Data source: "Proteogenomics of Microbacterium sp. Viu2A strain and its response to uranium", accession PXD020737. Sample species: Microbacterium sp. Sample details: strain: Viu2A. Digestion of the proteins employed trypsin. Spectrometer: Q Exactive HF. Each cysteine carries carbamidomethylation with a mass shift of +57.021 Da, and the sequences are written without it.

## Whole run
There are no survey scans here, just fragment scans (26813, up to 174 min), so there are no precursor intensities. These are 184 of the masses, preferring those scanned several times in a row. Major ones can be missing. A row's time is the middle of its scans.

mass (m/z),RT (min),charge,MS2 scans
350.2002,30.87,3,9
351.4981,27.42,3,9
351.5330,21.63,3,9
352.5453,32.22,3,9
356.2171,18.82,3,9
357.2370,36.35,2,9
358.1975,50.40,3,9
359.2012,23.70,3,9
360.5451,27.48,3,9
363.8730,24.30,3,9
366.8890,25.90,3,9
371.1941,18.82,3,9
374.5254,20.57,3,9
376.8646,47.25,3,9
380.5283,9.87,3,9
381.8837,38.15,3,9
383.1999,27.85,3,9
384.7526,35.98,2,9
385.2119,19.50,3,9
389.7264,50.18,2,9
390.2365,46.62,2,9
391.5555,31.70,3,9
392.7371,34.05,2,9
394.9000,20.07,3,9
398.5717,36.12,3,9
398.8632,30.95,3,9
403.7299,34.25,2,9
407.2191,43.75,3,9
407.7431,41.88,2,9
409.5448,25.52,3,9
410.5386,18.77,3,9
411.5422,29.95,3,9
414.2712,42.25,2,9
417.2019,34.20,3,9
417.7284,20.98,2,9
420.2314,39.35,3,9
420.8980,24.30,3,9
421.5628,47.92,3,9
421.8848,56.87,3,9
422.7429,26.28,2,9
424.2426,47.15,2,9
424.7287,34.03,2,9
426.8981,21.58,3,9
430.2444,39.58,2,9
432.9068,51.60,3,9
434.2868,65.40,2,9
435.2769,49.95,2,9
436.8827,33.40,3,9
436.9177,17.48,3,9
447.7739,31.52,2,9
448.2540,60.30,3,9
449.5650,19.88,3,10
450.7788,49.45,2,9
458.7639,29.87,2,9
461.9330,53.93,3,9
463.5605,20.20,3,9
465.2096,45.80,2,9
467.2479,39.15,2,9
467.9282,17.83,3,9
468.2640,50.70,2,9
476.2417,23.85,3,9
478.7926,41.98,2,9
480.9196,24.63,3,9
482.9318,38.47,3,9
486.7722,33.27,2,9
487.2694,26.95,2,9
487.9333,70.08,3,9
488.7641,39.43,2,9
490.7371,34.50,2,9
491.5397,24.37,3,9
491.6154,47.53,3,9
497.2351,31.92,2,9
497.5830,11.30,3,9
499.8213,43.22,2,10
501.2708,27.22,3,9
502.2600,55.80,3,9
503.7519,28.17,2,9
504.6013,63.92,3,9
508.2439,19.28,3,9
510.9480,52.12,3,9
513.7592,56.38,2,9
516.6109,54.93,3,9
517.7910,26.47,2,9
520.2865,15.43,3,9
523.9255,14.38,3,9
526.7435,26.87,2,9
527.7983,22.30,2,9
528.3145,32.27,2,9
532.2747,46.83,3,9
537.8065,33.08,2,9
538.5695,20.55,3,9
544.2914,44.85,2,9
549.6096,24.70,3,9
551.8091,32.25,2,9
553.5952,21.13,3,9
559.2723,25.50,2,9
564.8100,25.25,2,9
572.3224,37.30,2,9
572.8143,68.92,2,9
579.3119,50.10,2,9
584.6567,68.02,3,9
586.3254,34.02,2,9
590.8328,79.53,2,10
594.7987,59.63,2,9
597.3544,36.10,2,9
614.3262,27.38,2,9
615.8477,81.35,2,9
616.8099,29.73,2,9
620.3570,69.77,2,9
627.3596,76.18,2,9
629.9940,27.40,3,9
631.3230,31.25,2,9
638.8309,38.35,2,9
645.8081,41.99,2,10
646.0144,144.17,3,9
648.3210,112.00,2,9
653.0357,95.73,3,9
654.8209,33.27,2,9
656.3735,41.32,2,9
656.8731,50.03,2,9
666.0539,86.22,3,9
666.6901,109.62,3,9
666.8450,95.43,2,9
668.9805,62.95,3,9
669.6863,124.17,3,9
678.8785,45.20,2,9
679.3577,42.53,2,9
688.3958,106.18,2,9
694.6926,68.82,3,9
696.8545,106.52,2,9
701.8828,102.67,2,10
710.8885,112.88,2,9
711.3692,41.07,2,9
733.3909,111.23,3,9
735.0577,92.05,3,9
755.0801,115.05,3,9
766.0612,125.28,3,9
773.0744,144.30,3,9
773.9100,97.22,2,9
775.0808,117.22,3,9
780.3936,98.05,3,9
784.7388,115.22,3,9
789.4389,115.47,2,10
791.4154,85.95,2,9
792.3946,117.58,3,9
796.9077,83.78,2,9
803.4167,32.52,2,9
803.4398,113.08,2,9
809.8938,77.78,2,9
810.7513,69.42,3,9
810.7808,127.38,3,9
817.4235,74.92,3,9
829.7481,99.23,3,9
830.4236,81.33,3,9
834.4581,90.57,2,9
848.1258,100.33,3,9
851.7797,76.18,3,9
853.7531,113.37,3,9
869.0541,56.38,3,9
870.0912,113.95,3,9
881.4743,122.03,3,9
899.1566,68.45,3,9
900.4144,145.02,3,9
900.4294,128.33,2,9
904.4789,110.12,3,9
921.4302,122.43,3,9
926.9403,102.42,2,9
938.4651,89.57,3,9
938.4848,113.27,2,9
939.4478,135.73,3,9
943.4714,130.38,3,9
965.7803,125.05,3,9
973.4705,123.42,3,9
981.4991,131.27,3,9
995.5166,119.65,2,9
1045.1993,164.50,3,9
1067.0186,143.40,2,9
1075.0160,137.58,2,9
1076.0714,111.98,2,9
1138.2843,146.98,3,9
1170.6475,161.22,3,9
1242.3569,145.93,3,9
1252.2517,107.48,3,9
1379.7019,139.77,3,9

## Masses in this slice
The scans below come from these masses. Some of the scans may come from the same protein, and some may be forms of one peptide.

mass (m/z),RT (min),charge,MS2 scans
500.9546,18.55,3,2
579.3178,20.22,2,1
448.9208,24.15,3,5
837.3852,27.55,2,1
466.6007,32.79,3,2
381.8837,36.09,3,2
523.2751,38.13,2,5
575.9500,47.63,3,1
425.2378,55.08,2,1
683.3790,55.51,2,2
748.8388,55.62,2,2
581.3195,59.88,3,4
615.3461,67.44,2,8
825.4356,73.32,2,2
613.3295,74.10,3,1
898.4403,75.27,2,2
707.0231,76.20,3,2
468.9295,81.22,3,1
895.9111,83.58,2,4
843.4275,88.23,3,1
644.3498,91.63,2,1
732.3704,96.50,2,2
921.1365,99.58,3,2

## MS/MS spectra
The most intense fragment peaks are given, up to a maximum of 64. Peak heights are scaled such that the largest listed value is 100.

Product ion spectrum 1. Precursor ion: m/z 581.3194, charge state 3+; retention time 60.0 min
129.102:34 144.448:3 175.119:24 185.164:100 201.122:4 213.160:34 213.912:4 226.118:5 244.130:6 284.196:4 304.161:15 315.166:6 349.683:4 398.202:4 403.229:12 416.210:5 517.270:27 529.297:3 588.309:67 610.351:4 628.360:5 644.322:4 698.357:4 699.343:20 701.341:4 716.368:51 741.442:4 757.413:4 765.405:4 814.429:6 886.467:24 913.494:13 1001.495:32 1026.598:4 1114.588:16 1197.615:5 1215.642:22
Likeliest peptide: VLADKTIDGLQANVER
ID confidence: high, 99%
Protein: Fumarate hydratase class II (fumC, A0AAD3X3T4, Microbacterium maritypicum)
Peaks accounted for: 175.119 -> y1, 185.164 -> a2, 213.160 -> b2, 244.130 -> internal-DK, 284.196 -> b3, 304.161 -> y2, 315.166 -> internal-ADK, 349.683 -> y6-18^2, 403.229 -> y3, 517.270 -> y4, 588.309 -> y5, 610.351 -> b6-18, 628.360 -> b6, 698.357 -> y6-18, 699.343 -> y6-17, 716.368 -> y6, 741.442 -> b7, 765.405 -> y14^2, 886.467 -> y8, 913.494 -> b9, 1001.495 -> y9, 1026.598 -> b10, 1114.588 -> y10, 1197.615 -> y11-18, 1215.642 -> y11

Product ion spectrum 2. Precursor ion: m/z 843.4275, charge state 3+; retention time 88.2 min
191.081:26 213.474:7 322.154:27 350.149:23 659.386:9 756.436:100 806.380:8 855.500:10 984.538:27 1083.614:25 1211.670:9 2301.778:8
Likeliest peptide: YWAGEKAPNNWQVEVPGGTLGVR
ID confidence: fairly high, 90%
Protein: Diaminopimelate epimerase (dapF, A0ACD4B236, Microbacterium maritypicum)
Peaks accounted for: 322.154 -> a2, 350.149 -> b2, 659.386 -> y7, 756.436 -> y8, 806.380 -> b7, 855.500 -> y9, 984.538 -> y10, 1083.614 -> y11, 1211.670 -> y12

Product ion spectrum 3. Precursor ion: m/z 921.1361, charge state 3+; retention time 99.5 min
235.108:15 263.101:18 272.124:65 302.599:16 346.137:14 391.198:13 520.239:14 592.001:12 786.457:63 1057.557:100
Likeliest peptide: GVDFTQPTQSNGVFATLPDGVADRLR
ID confidence: low, 60%
Next best: something unlisted (low, 40%)
Protein: Threonine aldolase (MLI01_26260, A0A4Y4B7D6, Microbacterium maritypicum), if the peptide is right
Peaks accounted for: 235.108 -> internal-DF-28, 263.101 -> internal-DF, 272.124 -> b3, 520.239 -> b5, 786.457 -> y7, 1057.557 -> y20^2

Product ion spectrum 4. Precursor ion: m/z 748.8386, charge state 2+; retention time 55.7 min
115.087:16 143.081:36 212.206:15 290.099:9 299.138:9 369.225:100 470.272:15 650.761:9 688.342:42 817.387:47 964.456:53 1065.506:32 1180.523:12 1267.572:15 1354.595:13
Likeliest peptide: AASSDTFESMTPPR
ID confidence: high, 99%
Protein: Translational GTPase TypA (typA, A0ACD4B2Q7, Microbacterium maritypicum)
Peaks accounted for: 115.087 -> a2, 143.081 -> b2, 290.099 -> internal-SSD, 299.138 -> b4-18, 369.225 -> y3, 470.272 -> y4, 688.342 -> y6, 817.387 -> y7, 964.456 -> y8, 1065.506 -> y9, 1180.523 -> y10, 1267.572 -> y11, 1354.595 -> y12

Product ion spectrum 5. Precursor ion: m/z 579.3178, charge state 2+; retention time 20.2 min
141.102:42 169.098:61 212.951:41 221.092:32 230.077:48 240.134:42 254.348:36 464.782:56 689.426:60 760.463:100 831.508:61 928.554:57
Likeliest peptide: NDPAATIATKR
ID confidence: fairly high, 90%
Protein: Enoyl-CoA hydratase/isomerase family protein (NMQ05_05820, A0ACD4B965, Microbacterium maritypicum)
Peaks accounted for: 141.102 -> internal-PA-28, 169.098 -> internal-PA, 230.077 -> b2, 240.134 -> internal-PAA, 464.782 -> y9^2, 689.426 -> y6, 760.463 -> y7, 831.508 -> y8, 928.554 -> y9

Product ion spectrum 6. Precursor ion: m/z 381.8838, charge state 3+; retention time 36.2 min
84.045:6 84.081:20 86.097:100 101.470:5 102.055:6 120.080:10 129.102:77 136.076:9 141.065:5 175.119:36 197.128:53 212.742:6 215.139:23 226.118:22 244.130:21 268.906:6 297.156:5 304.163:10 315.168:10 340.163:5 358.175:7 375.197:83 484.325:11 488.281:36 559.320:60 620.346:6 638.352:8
Likeliest peptide: ELVDKAIAER
ID confidence: high, 99%
Protein: DNA repair ATPase (MLI01_19190, A0A4Y4B9R2, Microbacterium maritypicum)
Peaks accounted for: 84.045 -> imm(E-18), 84.081 -> imm(K-17), 86.097 -> imm(L/I), 102.055 -> a1, 175.119 -> y1, 215.139 -> a2, 244.130 -> internal-DK, 304.163 -> y2, 315.168 -> internal-DKA, 358.175 -> y3-17, 375.197 -> y3, 488.281 -> y4, 559.320 -> y5, 638.352 -> b6-18

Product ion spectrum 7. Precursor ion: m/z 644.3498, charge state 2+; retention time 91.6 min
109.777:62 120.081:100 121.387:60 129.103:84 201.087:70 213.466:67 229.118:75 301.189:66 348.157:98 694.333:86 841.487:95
Likeliest peptide: EAFVGLLADAGKP
ID confidence: fairly high, 90%
Protein: Glycosyltransferase (PWF71_10720, A0AAJ5SHE8, Microbacterium maritypicum)
Peaks accounted for: 120.081 -> imm(F), 201.087 -> b2, 301.189 -> y3, 348.157 -> b3, 841.487 -> y9

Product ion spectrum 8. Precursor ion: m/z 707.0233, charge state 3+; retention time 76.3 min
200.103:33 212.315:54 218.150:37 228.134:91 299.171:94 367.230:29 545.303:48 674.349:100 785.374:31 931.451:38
Likeliest peptide: LNALTSSLSEATEQEAQQAK
ID confidence: fairly high, 90%
Protein: a variant or close relative of DNA repair ATPase (MLI01_19190, A0A4Y4B9R2, Microbacterium maritypicum)
Peaks accounted for: 200.103 -> internal-AQ, 218.150 -> y2, 228.134 -> b2, 299.171 -> b3, 545.303 -> y5, 674.349 -> y6, 785.374 -> y7-17, 931.451 -> y8

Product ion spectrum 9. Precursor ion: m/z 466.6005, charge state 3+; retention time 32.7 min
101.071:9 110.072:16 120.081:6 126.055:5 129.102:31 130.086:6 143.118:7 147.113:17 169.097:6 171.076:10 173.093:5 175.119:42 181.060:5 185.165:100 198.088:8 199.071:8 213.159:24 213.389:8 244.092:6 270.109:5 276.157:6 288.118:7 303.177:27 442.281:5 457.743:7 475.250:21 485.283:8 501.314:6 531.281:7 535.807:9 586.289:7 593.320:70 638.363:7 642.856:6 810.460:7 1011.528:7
Likeliest peptide: LVDTAAATGRVPAR
ID confidence: fairly high, 90%
Protein: Aminoglycoside phosphotransferase domain-containing protein (MLI01_17330, A0A4Y4B521, Microbacterium maritypicum)
Peaks accounted for: 169.097 -> internal-PA, 173.093 -> internal-TA, 175.119 -> y1, 185.165 -> a2, 213.159 -> b2, 270.109 -> internal-DTA-18, 288.118 -> internal-DTA, 442.281 -> y4, 485.283 -> y10^2, 535.807 -> y11^2, 593.320 -> y12^2, 642.856 -> y13^2, 810.460 -> y8-17

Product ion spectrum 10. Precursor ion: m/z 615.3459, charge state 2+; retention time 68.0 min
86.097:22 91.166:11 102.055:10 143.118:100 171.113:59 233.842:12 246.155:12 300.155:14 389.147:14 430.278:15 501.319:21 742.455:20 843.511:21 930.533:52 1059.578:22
Likeliest peptide: GLESTQIAALAR
ID confidence: high, 99%
Protein: Fumarate hydratase class II (fumC, A0AAD3X3T4, Microbacterium maritypicum)
Peaks accounted for: 86.097 -> imm(L/I), 102.055 -> imm(E), 143.118 -> a2, 171.113 -> b2, 246.155 -> y2, 300.155 -> b3, 430.278 -> y4, 501.319 -> y5, 742.455 -> y7, 843.511 -> y8, 930.533 -> y9, 1059.578 -> y10

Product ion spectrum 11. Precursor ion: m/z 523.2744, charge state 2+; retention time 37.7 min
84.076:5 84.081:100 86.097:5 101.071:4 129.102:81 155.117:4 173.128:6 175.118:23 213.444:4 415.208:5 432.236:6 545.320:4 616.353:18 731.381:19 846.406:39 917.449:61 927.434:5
Likeliest peptide: KADDALWAR
ID confidence: high, 99%
Protein: DNA repair ATPase (MLI01_19190, A0A4Y4B9R2, Microbacterium maritypicum)
Peaks accounted for: 84.081 -> imm(K-17), 86.097 -> imm(L/I), 175.118 -> y1, 415.208 -> y3-17, 432.236 -> y3, 545.320 -> y4, 616.353 -> y5, 731.381 -> y6, 846.406 -> y7, 917.449 -> y8

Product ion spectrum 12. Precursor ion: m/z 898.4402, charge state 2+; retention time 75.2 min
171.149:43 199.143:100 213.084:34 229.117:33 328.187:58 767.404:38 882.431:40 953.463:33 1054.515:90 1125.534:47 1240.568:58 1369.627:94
Likeliest peptide: VVEVEDATADYVASATR
ID confidence: high, 99%
Protein: Dihydroorotate dehydrogenase (quinone) (pyrD, A0AAD3X5C2, Microbacterium maritypicum)
Peaks accounted for: 171.149 -> a2, 199.143 -> b2, 229.117 -> internal-VE, 328.187 -> b3, 767.404 -> y7, 882.431 -> y8, 953.463 -> y9, 1054.515 -> y10, 1125.534 -> y11, 1240.568 -> y12, 1369.627 -> y13

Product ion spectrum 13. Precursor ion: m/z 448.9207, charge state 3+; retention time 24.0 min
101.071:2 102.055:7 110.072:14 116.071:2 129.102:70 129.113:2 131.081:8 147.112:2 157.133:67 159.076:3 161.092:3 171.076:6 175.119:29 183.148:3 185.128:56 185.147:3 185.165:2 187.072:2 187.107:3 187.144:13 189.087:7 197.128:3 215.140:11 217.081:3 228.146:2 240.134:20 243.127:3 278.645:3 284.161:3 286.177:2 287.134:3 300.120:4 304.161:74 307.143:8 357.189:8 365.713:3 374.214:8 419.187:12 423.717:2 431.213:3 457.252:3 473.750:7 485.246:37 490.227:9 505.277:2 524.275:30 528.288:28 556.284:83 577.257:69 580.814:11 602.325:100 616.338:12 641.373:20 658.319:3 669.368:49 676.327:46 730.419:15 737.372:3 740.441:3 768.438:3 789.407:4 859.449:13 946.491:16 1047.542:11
Likeliest peptide: IAITSEKPQTTR
ID confidence: high, 99%
Protein: GTPase Era (era, A0AAD4A0A9, Microbacterium maritypicum)
Peaks accounted for: 101.071 -> imm(Q), 102.055 -> imm(E), 129.113 -> imm(R), 157.133 -> a2, 175.119 -> y1, 185.128 -> b2, 286.177 -> internal-AIT, 365.713 -> y6^2, 431.213 -> internal-ITSE, 473.750 -> y8^2, 505.277 -> y4, 524.275 -> y9^2, 580.814 -> y10^2, 602.325 -> y5, 616.338 -> y11^2, 730.419 -> y6, 946.491 -> y8, 1047.542 -> y9
Probably mixed in: RAEQALVSADER (3+, m/z 448.90): 228.146 -> b2, 304.161 -> y2, 357.189 -> b3, 419.187 -> y3, 485.246 -> b4, 490.227 -> y4, 556.284 -> b5, 577.257 -> y5, 669.368 -> b6, 676.327 -> y6, 768.438 -> b7, 789.407 -> y7

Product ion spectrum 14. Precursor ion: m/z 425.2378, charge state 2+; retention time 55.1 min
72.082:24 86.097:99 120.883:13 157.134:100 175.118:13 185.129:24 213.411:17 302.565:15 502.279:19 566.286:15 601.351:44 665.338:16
Likeliest peptide: AIVLM[Oxidation]MR
ID confidence: low, 50%
Next best: AIVLMM[Oxidation]R (low, 45%)
The site of the modification is ambiguous.
Protein: Cytochrome bc1 complex Rieske iron-sulfur subunit (F6W70_10195, A0AAD3X840, Microbacterium maritypicum)
Peaks accounted for (best match): 72.082 -> imm(V), 86.097 -> imm(L/I), 157.134 -> a2, 175.118 -> y1, 185.129 -> b2, 502.279 -> y4-64, 566.286 -> y4, 601.351 -> y5-64, 665.338 -> y5

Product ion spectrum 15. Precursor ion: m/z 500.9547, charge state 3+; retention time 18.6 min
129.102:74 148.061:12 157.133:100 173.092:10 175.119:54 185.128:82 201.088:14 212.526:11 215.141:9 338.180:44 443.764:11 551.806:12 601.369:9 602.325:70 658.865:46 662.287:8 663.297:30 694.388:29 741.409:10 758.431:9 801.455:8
Relative to scan 13, the neutral mass is about 156.10 Da heavier. Recurring here: that scan's b2 and y1. Shifted by that mass, divided by the ion's charge: that scan's y5 to 758.431 (y6 here), y6^2 to 443.764 (y7^2 here), y8^2 to 551.806 (y9^2 here), y9^2 to 602.325 (y10^2 here), y10^2 to 658.865 (y11^2 here).
Likeliest peptide: IAITSEKPQTTRR
ID confidence: high, 99%
Protein: GTPase Era (era, A0AAD4A0A9, Microbacterium maritypicum)
Peaks accounted for: 157.133 -> a2, 175.119 -> y1, 185.128 -> b2, 215.141 -> internal-IT, 443.764 -> y7^2, 551.806 -> y9^2, 602.325 -> y10^2, 658.865 -> y11^2, 694.388 -> y12^2, 758.431 -> y6

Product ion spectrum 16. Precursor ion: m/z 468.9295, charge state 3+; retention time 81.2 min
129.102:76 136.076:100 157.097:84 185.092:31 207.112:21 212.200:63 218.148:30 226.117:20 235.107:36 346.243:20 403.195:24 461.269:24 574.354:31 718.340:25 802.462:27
Likeliest peptide: SPYAALDLLDKAK
ID confidence: high, 99%
Protein: 3-hydroxyacyl-CoA dehydrogenase (MLI01_19590, A0A4Y4B9V7, Microbacterium maritypicum)
Peaks accounted for: 129.102 -> y1-18, 136.076 -> imm(Y), 157.097 -> a2, 185.092 -> b2, 207.112 -> internal-YA-28, 218.148 -> y2, 235.107 -> internal-YA, 346.243 -> y3, 403.195 -> internal-PYAA, 461.269 -> y4, 574.354 -> y5, 718.340 -> b7, 802.462 -> y7

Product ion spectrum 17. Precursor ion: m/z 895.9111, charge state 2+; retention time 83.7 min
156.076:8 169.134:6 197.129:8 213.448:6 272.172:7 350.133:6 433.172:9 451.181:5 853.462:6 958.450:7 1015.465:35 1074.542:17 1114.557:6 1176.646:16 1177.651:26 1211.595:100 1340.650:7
Likeliest peptide: SDFTEPVGPSFWERH
ID confidence: high, 99%
Protein: Cytochrome bc1 complex Rieske iron-sulfur subunit (F6W70_10195, A0AAD3X840, Microbacterium maritypicum)
Peaks accounted for: 156.076 -> y1, 169.134 -> internal-PV-28, 197.129 -> internal-PV, 350.133 -> b3, 433.172 -> b4-18, 451.181 -> b4, 958.450 -> y7, 1015.465 -> y8, 1114.557 -> y9, 1211.595 -> y10, 1340.650 -> y11

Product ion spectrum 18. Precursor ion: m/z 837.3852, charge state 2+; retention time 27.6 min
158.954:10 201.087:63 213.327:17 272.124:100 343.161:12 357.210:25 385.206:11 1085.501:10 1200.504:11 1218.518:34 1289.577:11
Likeliest peptide: AEALAGDKPTNAGSEGDA
ID confidence: low, 60%
Next best: something unlisted (low, 40%)
Protein: Protein translocase subunit SecD (secD, A0AAD4A056, Microbacterium maritypicum), if the peptide is right
Peaks accounted for: 201.087 -> b2, 272.124 -> b3, 357.210 -> a4, 385.206 -> b4, 1200.504 -> y13-18, 1218.518 -> y13, 1289.577 -> y14

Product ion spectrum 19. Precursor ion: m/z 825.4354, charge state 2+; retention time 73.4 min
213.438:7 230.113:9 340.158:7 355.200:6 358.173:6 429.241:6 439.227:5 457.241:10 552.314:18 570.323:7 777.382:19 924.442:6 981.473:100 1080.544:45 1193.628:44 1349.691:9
Likeliest peptide: TGAAGVLVGFGGGAASTTR
ID confidence: fairly high, 90%
Protein: GuaB3 family IMP dehydrogenase-related protein (NMQ05_05310, A0ACD4BCW0, Microbacterium maritypicum)
Peaks accounted for: 230.113 -> b3, 340.158 -> b5-18, 358.173 -> b5, 439.227 -> b6-18, 457.241 -> b6, 552.314 -> b7-18, 570.323 -> b7, 777.382 -> y9, 924.442 -> y10, 981.473 -> y11, 1080.544 -> y12, 1193.628 -> y13, 1349.691 -> y15

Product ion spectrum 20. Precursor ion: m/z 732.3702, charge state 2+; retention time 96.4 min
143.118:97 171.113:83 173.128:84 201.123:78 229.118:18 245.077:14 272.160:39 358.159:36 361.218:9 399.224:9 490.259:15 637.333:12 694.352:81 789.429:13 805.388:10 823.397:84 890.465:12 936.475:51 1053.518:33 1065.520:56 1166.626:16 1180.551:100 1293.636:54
Likeliest peptide: AVIDELEGFEVSR
ID confidence: high, 99%
Protein: 4-hydroxy-tetrahydrodipicolinate reductase (dapB, A0A4Y4BDY4, Microbacterium maritypicum)
Peaks accounted for: 143.118 -> a2, 171.113 -> b2, 201.123 -> internal-ID-28, 229.118 -> internal-ID, 245.077 -> internal-DE, 358.159 -> internal-IDE, 361.218 -> y3, 399.224 -> b4, 490.259 -> y4, 637.333 -> y5, 694.352 -> y6, 805.388 -> y7-18, 823.397 -> y7, 936.475 -> y8, 1065.520 -> y9, 1180.551 -> y10, 1293.636 -> y11

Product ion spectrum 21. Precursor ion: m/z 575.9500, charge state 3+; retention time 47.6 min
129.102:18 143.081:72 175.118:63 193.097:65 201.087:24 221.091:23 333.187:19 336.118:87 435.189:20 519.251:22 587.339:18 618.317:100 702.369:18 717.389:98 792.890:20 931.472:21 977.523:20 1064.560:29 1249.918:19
Likeliest peptide: AAEGDAFSFKDFHKR
ID confidence: fairly high, 90%
Protein: DUF885 domain-containing protein (MLI01_18650, A0A4Y4B987, Microbacterium maritypicum)
Peaks accounted for: 143.081 -> b2, 175.118 -> y1, 587.339 -> y4, 702.369 -> y5, 977.523 -> y7, 1064.560 -> y8
Probably mixed in: GYDVVVADSAR (2+, m/z 576.29): 221.091 -> b2, 333.187 -> y3, 336.118 -> b3, 435.189 -> b4, 519.251 -> y5, 618.317 -> y6, 717.389 -> y7

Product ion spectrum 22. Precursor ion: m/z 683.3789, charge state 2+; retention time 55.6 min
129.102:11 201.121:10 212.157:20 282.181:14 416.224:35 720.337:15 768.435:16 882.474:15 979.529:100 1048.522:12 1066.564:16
Likeliest peptide: ISVSPGGPAALPSGR
ID confidence: fairly high, 90%
Protein: Glycosyltransferase family 2 protein (F6W70_05895, A0AAD3X5U6, Microbacterium maritypicum)
Peaks accounted for: 201.121 -> b2, 282.181 -> b3-18, 416.224 -> y4, 768.435 -> y8, 882.474 -> y10, 979.529 -> y11, 1066.564 -> y12

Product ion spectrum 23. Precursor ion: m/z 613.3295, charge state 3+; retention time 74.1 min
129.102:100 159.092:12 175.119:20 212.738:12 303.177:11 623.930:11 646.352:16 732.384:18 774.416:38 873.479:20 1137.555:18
Likeliest peptide: KFDDIAFKVQTLEQR
ID confidence: fairly high, 90%
Protein: DNA repair ATPase (MLI01_19190, A0A4Y4B9R2, Microbacterium maritypicum)
Peaks accounted for: 175.119 -> y1, 303.177 -> y2, 646.352 -> y5, 774.416 -> y6, 873.479 -> y7

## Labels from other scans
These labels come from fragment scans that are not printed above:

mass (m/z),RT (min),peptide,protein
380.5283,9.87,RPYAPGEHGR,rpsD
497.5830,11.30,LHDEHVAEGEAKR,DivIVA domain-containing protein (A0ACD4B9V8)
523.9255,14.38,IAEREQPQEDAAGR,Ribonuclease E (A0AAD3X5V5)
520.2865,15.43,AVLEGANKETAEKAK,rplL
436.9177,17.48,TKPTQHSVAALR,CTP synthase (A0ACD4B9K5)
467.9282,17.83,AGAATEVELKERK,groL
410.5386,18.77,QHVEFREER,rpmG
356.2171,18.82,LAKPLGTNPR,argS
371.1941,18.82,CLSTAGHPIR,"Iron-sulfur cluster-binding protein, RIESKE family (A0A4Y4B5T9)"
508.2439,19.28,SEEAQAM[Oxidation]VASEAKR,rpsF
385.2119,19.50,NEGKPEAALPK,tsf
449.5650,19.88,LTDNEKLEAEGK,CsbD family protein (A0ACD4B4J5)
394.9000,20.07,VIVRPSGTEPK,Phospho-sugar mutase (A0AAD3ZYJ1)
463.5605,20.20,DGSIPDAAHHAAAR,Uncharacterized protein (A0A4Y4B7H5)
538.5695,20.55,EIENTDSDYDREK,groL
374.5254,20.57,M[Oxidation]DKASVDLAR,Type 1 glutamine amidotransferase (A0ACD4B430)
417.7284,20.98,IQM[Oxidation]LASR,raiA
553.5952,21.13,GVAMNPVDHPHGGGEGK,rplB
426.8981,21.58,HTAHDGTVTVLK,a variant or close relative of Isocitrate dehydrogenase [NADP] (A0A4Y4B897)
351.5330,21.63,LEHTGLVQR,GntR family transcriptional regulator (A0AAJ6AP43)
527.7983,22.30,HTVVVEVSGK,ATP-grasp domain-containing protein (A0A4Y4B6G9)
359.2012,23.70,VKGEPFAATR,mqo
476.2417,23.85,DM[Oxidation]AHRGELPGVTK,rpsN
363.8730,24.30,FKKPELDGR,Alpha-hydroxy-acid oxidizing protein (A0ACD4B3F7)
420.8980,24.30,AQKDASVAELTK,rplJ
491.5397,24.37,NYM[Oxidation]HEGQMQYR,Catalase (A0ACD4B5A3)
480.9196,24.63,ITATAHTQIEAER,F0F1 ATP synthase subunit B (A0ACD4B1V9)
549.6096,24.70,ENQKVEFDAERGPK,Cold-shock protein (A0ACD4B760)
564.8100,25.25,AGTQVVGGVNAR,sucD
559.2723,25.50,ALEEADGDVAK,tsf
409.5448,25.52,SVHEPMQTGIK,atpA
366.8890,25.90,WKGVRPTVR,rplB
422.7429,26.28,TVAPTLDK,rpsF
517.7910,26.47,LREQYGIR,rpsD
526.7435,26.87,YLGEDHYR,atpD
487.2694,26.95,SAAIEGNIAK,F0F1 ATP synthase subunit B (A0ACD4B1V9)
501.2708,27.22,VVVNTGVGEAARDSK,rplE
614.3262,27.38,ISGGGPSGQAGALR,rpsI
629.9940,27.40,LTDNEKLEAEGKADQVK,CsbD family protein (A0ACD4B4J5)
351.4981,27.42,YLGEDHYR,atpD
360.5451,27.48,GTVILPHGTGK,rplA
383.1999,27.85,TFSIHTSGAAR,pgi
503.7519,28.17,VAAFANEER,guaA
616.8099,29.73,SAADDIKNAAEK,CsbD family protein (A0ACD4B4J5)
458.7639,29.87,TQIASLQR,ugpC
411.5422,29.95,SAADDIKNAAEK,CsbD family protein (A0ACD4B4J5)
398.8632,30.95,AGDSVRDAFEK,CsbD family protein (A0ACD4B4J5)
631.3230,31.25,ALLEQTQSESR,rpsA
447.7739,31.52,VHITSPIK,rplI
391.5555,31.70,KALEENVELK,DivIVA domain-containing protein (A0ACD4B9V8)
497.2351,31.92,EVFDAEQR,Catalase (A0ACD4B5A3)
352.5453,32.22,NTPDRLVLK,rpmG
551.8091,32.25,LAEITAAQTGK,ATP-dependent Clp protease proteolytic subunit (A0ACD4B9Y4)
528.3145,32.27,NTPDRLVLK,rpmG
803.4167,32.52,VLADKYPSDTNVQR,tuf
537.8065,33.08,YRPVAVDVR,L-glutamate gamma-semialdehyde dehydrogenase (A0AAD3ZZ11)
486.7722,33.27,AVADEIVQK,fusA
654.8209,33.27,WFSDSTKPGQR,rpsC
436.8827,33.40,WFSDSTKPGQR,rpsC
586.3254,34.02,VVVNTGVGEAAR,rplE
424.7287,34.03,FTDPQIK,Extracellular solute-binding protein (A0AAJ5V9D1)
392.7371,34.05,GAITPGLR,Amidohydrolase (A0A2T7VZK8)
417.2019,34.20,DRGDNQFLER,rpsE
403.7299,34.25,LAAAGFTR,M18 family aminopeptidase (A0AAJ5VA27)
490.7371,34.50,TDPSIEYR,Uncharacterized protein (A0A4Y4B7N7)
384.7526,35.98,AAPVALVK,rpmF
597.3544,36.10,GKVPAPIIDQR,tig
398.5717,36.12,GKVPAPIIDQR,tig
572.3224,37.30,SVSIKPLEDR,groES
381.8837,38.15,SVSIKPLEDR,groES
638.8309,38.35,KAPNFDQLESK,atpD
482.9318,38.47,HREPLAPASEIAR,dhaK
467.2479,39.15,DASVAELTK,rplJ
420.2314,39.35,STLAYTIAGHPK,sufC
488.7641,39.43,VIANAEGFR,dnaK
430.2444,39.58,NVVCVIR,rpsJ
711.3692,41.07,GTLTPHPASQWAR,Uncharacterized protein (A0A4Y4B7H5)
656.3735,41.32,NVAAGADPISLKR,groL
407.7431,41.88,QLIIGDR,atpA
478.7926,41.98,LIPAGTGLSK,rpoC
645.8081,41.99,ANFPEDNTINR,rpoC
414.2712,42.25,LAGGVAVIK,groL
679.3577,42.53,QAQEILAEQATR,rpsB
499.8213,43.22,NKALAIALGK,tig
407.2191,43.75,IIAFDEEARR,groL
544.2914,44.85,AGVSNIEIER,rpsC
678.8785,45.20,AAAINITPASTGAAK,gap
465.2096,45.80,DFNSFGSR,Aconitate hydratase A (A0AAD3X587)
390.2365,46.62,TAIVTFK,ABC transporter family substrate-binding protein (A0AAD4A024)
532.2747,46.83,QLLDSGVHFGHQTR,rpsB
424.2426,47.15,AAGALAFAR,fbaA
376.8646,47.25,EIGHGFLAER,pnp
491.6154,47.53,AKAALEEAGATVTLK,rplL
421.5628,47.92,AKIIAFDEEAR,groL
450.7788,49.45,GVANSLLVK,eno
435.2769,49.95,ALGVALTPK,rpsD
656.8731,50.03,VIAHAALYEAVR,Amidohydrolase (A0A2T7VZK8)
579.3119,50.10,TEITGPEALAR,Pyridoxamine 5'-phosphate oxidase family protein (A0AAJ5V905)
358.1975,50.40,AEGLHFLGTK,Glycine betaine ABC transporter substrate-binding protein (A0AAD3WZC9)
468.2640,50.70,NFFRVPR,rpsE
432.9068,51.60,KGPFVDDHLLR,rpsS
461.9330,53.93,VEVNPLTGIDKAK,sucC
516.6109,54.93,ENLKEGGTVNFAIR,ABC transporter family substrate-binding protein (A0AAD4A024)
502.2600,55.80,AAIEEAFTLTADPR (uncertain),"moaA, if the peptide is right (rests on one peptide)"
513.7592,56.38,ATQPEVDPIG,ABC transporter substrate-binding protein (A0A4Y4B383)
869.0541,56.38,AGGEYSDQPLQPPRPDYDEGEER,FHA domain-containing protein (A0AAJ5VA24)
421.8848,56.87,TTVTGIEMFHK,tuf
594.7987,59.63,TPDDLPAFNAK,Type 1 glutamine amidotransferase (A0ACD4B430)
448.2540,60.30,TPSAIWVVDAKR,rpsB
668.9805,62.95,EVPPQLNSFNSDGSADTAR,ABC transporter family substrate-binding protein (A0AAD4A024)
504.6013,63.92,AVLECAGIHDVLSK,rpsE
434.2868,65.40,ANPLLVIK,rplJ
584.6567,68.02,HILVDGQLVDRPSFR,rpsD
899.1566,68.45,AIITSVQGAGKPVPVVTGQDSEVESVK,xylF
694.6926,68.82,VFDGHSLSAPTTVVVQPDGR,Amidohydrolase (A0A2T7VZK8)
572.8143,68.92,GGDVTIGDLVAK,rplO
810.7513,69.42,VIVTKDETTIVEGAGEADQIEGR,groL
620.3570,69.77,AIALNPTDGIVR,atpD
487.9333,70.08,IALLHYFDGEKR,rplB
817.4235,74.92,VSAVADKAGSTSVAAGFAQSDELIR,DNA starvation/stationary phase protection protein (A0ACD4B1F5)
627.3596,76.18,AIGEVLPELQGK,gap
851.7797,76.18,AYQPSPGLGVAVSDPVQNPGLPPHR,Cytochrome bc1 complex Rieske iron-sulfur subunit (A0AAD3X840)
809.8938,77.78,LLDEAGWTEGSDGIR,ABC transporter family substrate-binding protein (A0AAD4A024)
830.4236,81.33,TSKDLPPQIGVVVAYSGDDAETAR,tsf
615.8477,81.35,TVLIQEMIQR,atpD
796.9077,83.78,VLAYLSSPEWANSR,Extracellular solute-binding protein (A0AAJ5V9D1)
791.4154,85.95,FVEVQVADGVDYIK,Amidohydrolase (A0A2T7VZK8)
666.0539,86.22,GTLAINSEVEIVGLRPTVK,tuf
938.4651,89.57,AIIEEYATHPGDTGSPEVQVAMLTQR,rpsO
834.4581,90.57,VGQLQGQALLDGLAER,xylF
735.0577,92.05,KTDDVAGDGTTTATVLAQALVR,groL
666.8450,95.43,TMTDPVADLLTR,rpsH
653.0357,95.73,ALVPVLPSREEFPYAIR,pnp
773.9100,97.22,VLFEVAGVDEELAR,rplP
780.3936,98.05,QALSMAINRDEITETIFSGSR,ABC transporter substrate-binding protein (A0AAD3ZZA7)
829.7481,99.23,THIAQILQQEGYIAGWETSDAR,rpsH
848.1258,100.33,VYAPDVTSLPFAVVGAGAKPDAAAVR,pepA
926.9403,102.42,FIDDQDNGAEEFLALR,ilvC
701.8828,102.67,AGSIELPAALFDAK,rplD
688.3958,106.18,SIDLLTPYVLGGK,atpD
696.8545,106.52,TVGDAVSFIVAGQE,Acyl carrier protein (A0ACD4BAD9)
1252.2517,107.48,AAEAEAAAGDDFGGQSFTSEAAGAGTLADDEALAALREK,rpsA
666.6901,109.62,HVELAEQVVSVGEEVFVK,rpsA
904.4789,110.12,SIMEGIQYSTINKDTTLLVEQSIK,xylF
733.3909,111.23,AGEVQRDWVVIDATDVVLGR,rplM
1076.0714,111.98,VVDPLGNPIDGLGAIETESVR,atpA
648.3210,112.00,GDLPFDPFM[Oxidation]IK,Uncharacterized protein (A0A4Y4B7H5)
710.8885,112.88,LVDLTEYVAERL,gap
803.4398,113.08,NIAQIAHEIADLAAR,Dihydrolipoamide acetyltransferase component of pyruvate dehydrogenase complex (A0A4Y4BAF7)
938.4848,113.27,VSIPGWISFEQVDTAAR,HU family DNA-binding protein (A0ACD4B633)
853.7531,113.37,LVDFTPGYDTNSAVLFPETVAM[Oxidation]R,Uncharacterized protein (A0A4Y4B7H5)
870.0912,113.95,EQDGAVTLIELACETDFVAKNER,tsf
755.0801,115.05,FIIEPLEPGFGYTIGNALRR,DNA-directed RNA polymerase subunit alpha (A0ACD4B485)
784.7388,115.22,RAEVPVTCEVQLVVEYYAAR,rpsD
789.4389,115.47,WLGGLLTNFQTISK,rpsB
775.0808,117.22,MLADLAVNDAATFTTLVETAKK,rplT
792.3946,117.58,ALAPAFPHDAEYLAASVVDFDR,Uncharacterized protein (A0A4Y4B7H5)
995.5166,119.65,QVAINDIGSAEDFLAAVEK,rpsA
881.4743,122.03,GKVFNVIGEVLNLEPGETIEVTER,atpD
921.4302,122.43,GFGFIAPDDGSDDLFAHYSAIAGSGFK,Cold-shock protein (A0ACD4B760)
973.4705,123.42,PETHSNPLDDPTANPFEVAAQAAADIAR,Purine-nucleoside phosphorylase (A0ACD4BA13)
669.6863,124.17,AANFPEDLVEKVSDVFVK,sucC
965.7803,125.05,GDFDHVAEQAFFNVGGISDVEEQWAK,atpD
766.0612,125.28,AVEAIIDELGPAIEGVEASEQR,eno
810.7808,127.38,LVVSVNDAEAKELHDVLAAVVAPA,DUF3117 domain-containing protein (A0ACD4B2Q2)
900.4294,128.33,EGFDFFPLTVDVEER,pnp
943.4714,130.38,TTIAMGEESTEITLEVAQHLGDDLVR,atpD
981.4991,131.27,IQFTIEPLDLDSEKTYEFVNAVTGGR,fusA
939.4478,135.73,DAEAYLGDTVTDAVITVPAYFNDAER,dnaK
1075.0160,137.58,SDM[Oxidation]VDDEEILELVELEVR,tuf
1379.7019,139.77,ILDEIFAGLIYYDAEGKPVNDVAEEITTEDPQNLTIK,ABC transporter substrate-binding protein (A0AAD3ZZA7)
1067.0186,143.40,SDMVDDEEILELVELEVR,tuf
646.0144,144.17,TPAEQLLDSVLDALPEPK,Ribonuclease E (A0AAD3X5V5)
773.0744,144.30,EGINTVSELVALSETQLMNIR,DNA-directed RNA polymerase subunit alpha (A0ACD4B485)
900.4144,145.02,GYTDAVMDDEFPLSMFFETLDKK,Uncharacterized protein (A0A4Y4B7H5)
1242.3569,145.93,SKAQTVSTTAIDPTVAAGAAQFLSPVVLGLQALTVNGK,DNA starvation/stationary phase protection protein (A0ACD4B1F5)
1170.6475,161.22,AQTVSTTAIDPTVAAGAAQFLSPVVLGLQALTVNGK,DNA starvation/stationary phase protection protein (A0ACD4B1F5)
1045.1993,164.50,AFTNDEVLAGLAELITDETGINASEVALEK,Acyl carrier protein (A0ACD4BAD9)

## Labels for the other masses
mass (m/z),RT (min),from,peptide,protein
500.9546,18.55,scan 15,IAITSEKPQTTRR,era
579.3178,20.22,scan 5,NDPAATIATKR,Enoyl-CoA hydratase/isomerase family protein (A0ACD4B965)
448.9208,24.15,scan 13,IAITSEKPQTTR,era
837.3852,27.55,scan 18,AEALAGDKPTNAGSEGDA (uncertain),"secD, if the peptide is right"
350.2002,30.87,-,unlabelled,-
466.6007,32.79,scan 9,LVDTAAATGRVPAR,Aminoglycoside phosphotransferase domain-containing protein (A0A4Y4B521)
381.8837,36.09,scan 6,ELVDKAIAER,DNA repair ATPase (A0A4Y4B9R2)
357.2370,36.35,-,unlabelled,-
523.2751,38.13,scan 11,KADDALWAR,DNA repair ATPase (A0A4Y4B9R2)
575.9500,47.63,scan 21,AAEGDAFSFKDFHKR,DUF885 domain-containing protein (A0A4Y4B987)
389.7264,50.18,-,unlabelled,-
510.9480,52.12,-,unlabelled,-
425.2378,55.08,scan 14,AIVLM[Oxidation]MR (site uncertain),Cytochrome bc1 complex Rieske iron-sulfur subunit (A0AAD3X840)
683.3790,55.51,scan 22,ISVSPGGPAALPSGR,Glycosyltransferase family 2 protein (A0AAD3X5U6)
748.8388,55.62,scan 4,AASSDTFESMTPPR,typA
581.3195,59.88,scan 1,VLADKTIDGLQANVER,fumC
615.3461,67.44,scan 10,GLESTQIAALAR,fumC
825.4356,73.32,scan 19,TGAAGVLVGFGGGAASTTR,GuaB3 family IMP dehydrogenase-related protein (A0ACD4BCW0)
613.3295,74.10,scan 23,KFDDIAFKVQTLEQR,DNA repair ATPase (A0A4Y4B9R2)
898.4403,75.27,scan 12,VVEVEDATADYVASATR,pyrD
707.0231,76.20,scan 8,LNALTSSLSEATEQEAQQAK,a variant or close relative of DNA repair ATPase (A0A4Y4B9R2)
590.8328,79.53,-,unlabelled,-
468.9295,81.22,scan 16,SPYAALDLLDKAK,3-hydroxyacyl-CoA dehydrogenase (A0A4Y4B9V7)
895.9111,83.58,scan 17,SDFTEPVGPSFWERH,Cytochrome bc1 complex Rieske iron-sulfur subunit (A0AAD3X840)
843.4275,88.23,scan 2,YWAGEKAPNNWQVEVPGGTLGVR,dapF
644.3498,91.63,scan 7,EAFVGLLADAGKP,Glycosyltransferase (A0AAJ5SHE8)
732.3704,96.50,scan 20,AVIDELEGFEVSR,dapB
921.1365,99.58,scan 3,GVDFTQPTQSNGVFATLPDGVADRLR (uncertain),"Threonine aldolase (A0A4Y4B7D6), if the peptide is right"
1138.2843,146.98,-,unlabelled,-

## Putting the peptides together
- Scans 1 and 10: 2 peptides of Fumarate hydratase class II (fumC, A0AAD3X3T4, Microbacterium maritypicum). These scans cover residues 41-52 and 378-393 of its 464 residues.
- Scans 6, 8, 11 and 23: 4 peptides of DNA repair ATPase (MLI01_19190, A0A4Y4B9R2, Microbacterium maritypicum) or of its close relatives.
- Scans 13 and 15: 2 peptides of GTPase Era (era, A0AAD4A0A9, Microbacterium maritypicum). These scans cover residues 38-50 of its 304 residues.
- Scans 14 and 17: 2 peptides of Cytochrome bc1 complex Rieske iron-sulfur subunit (F6W70_10195, A0AAD3X840, Microbacterium maritypicum). These scans cover residues 251-257 and 344-358 of its 358 residues.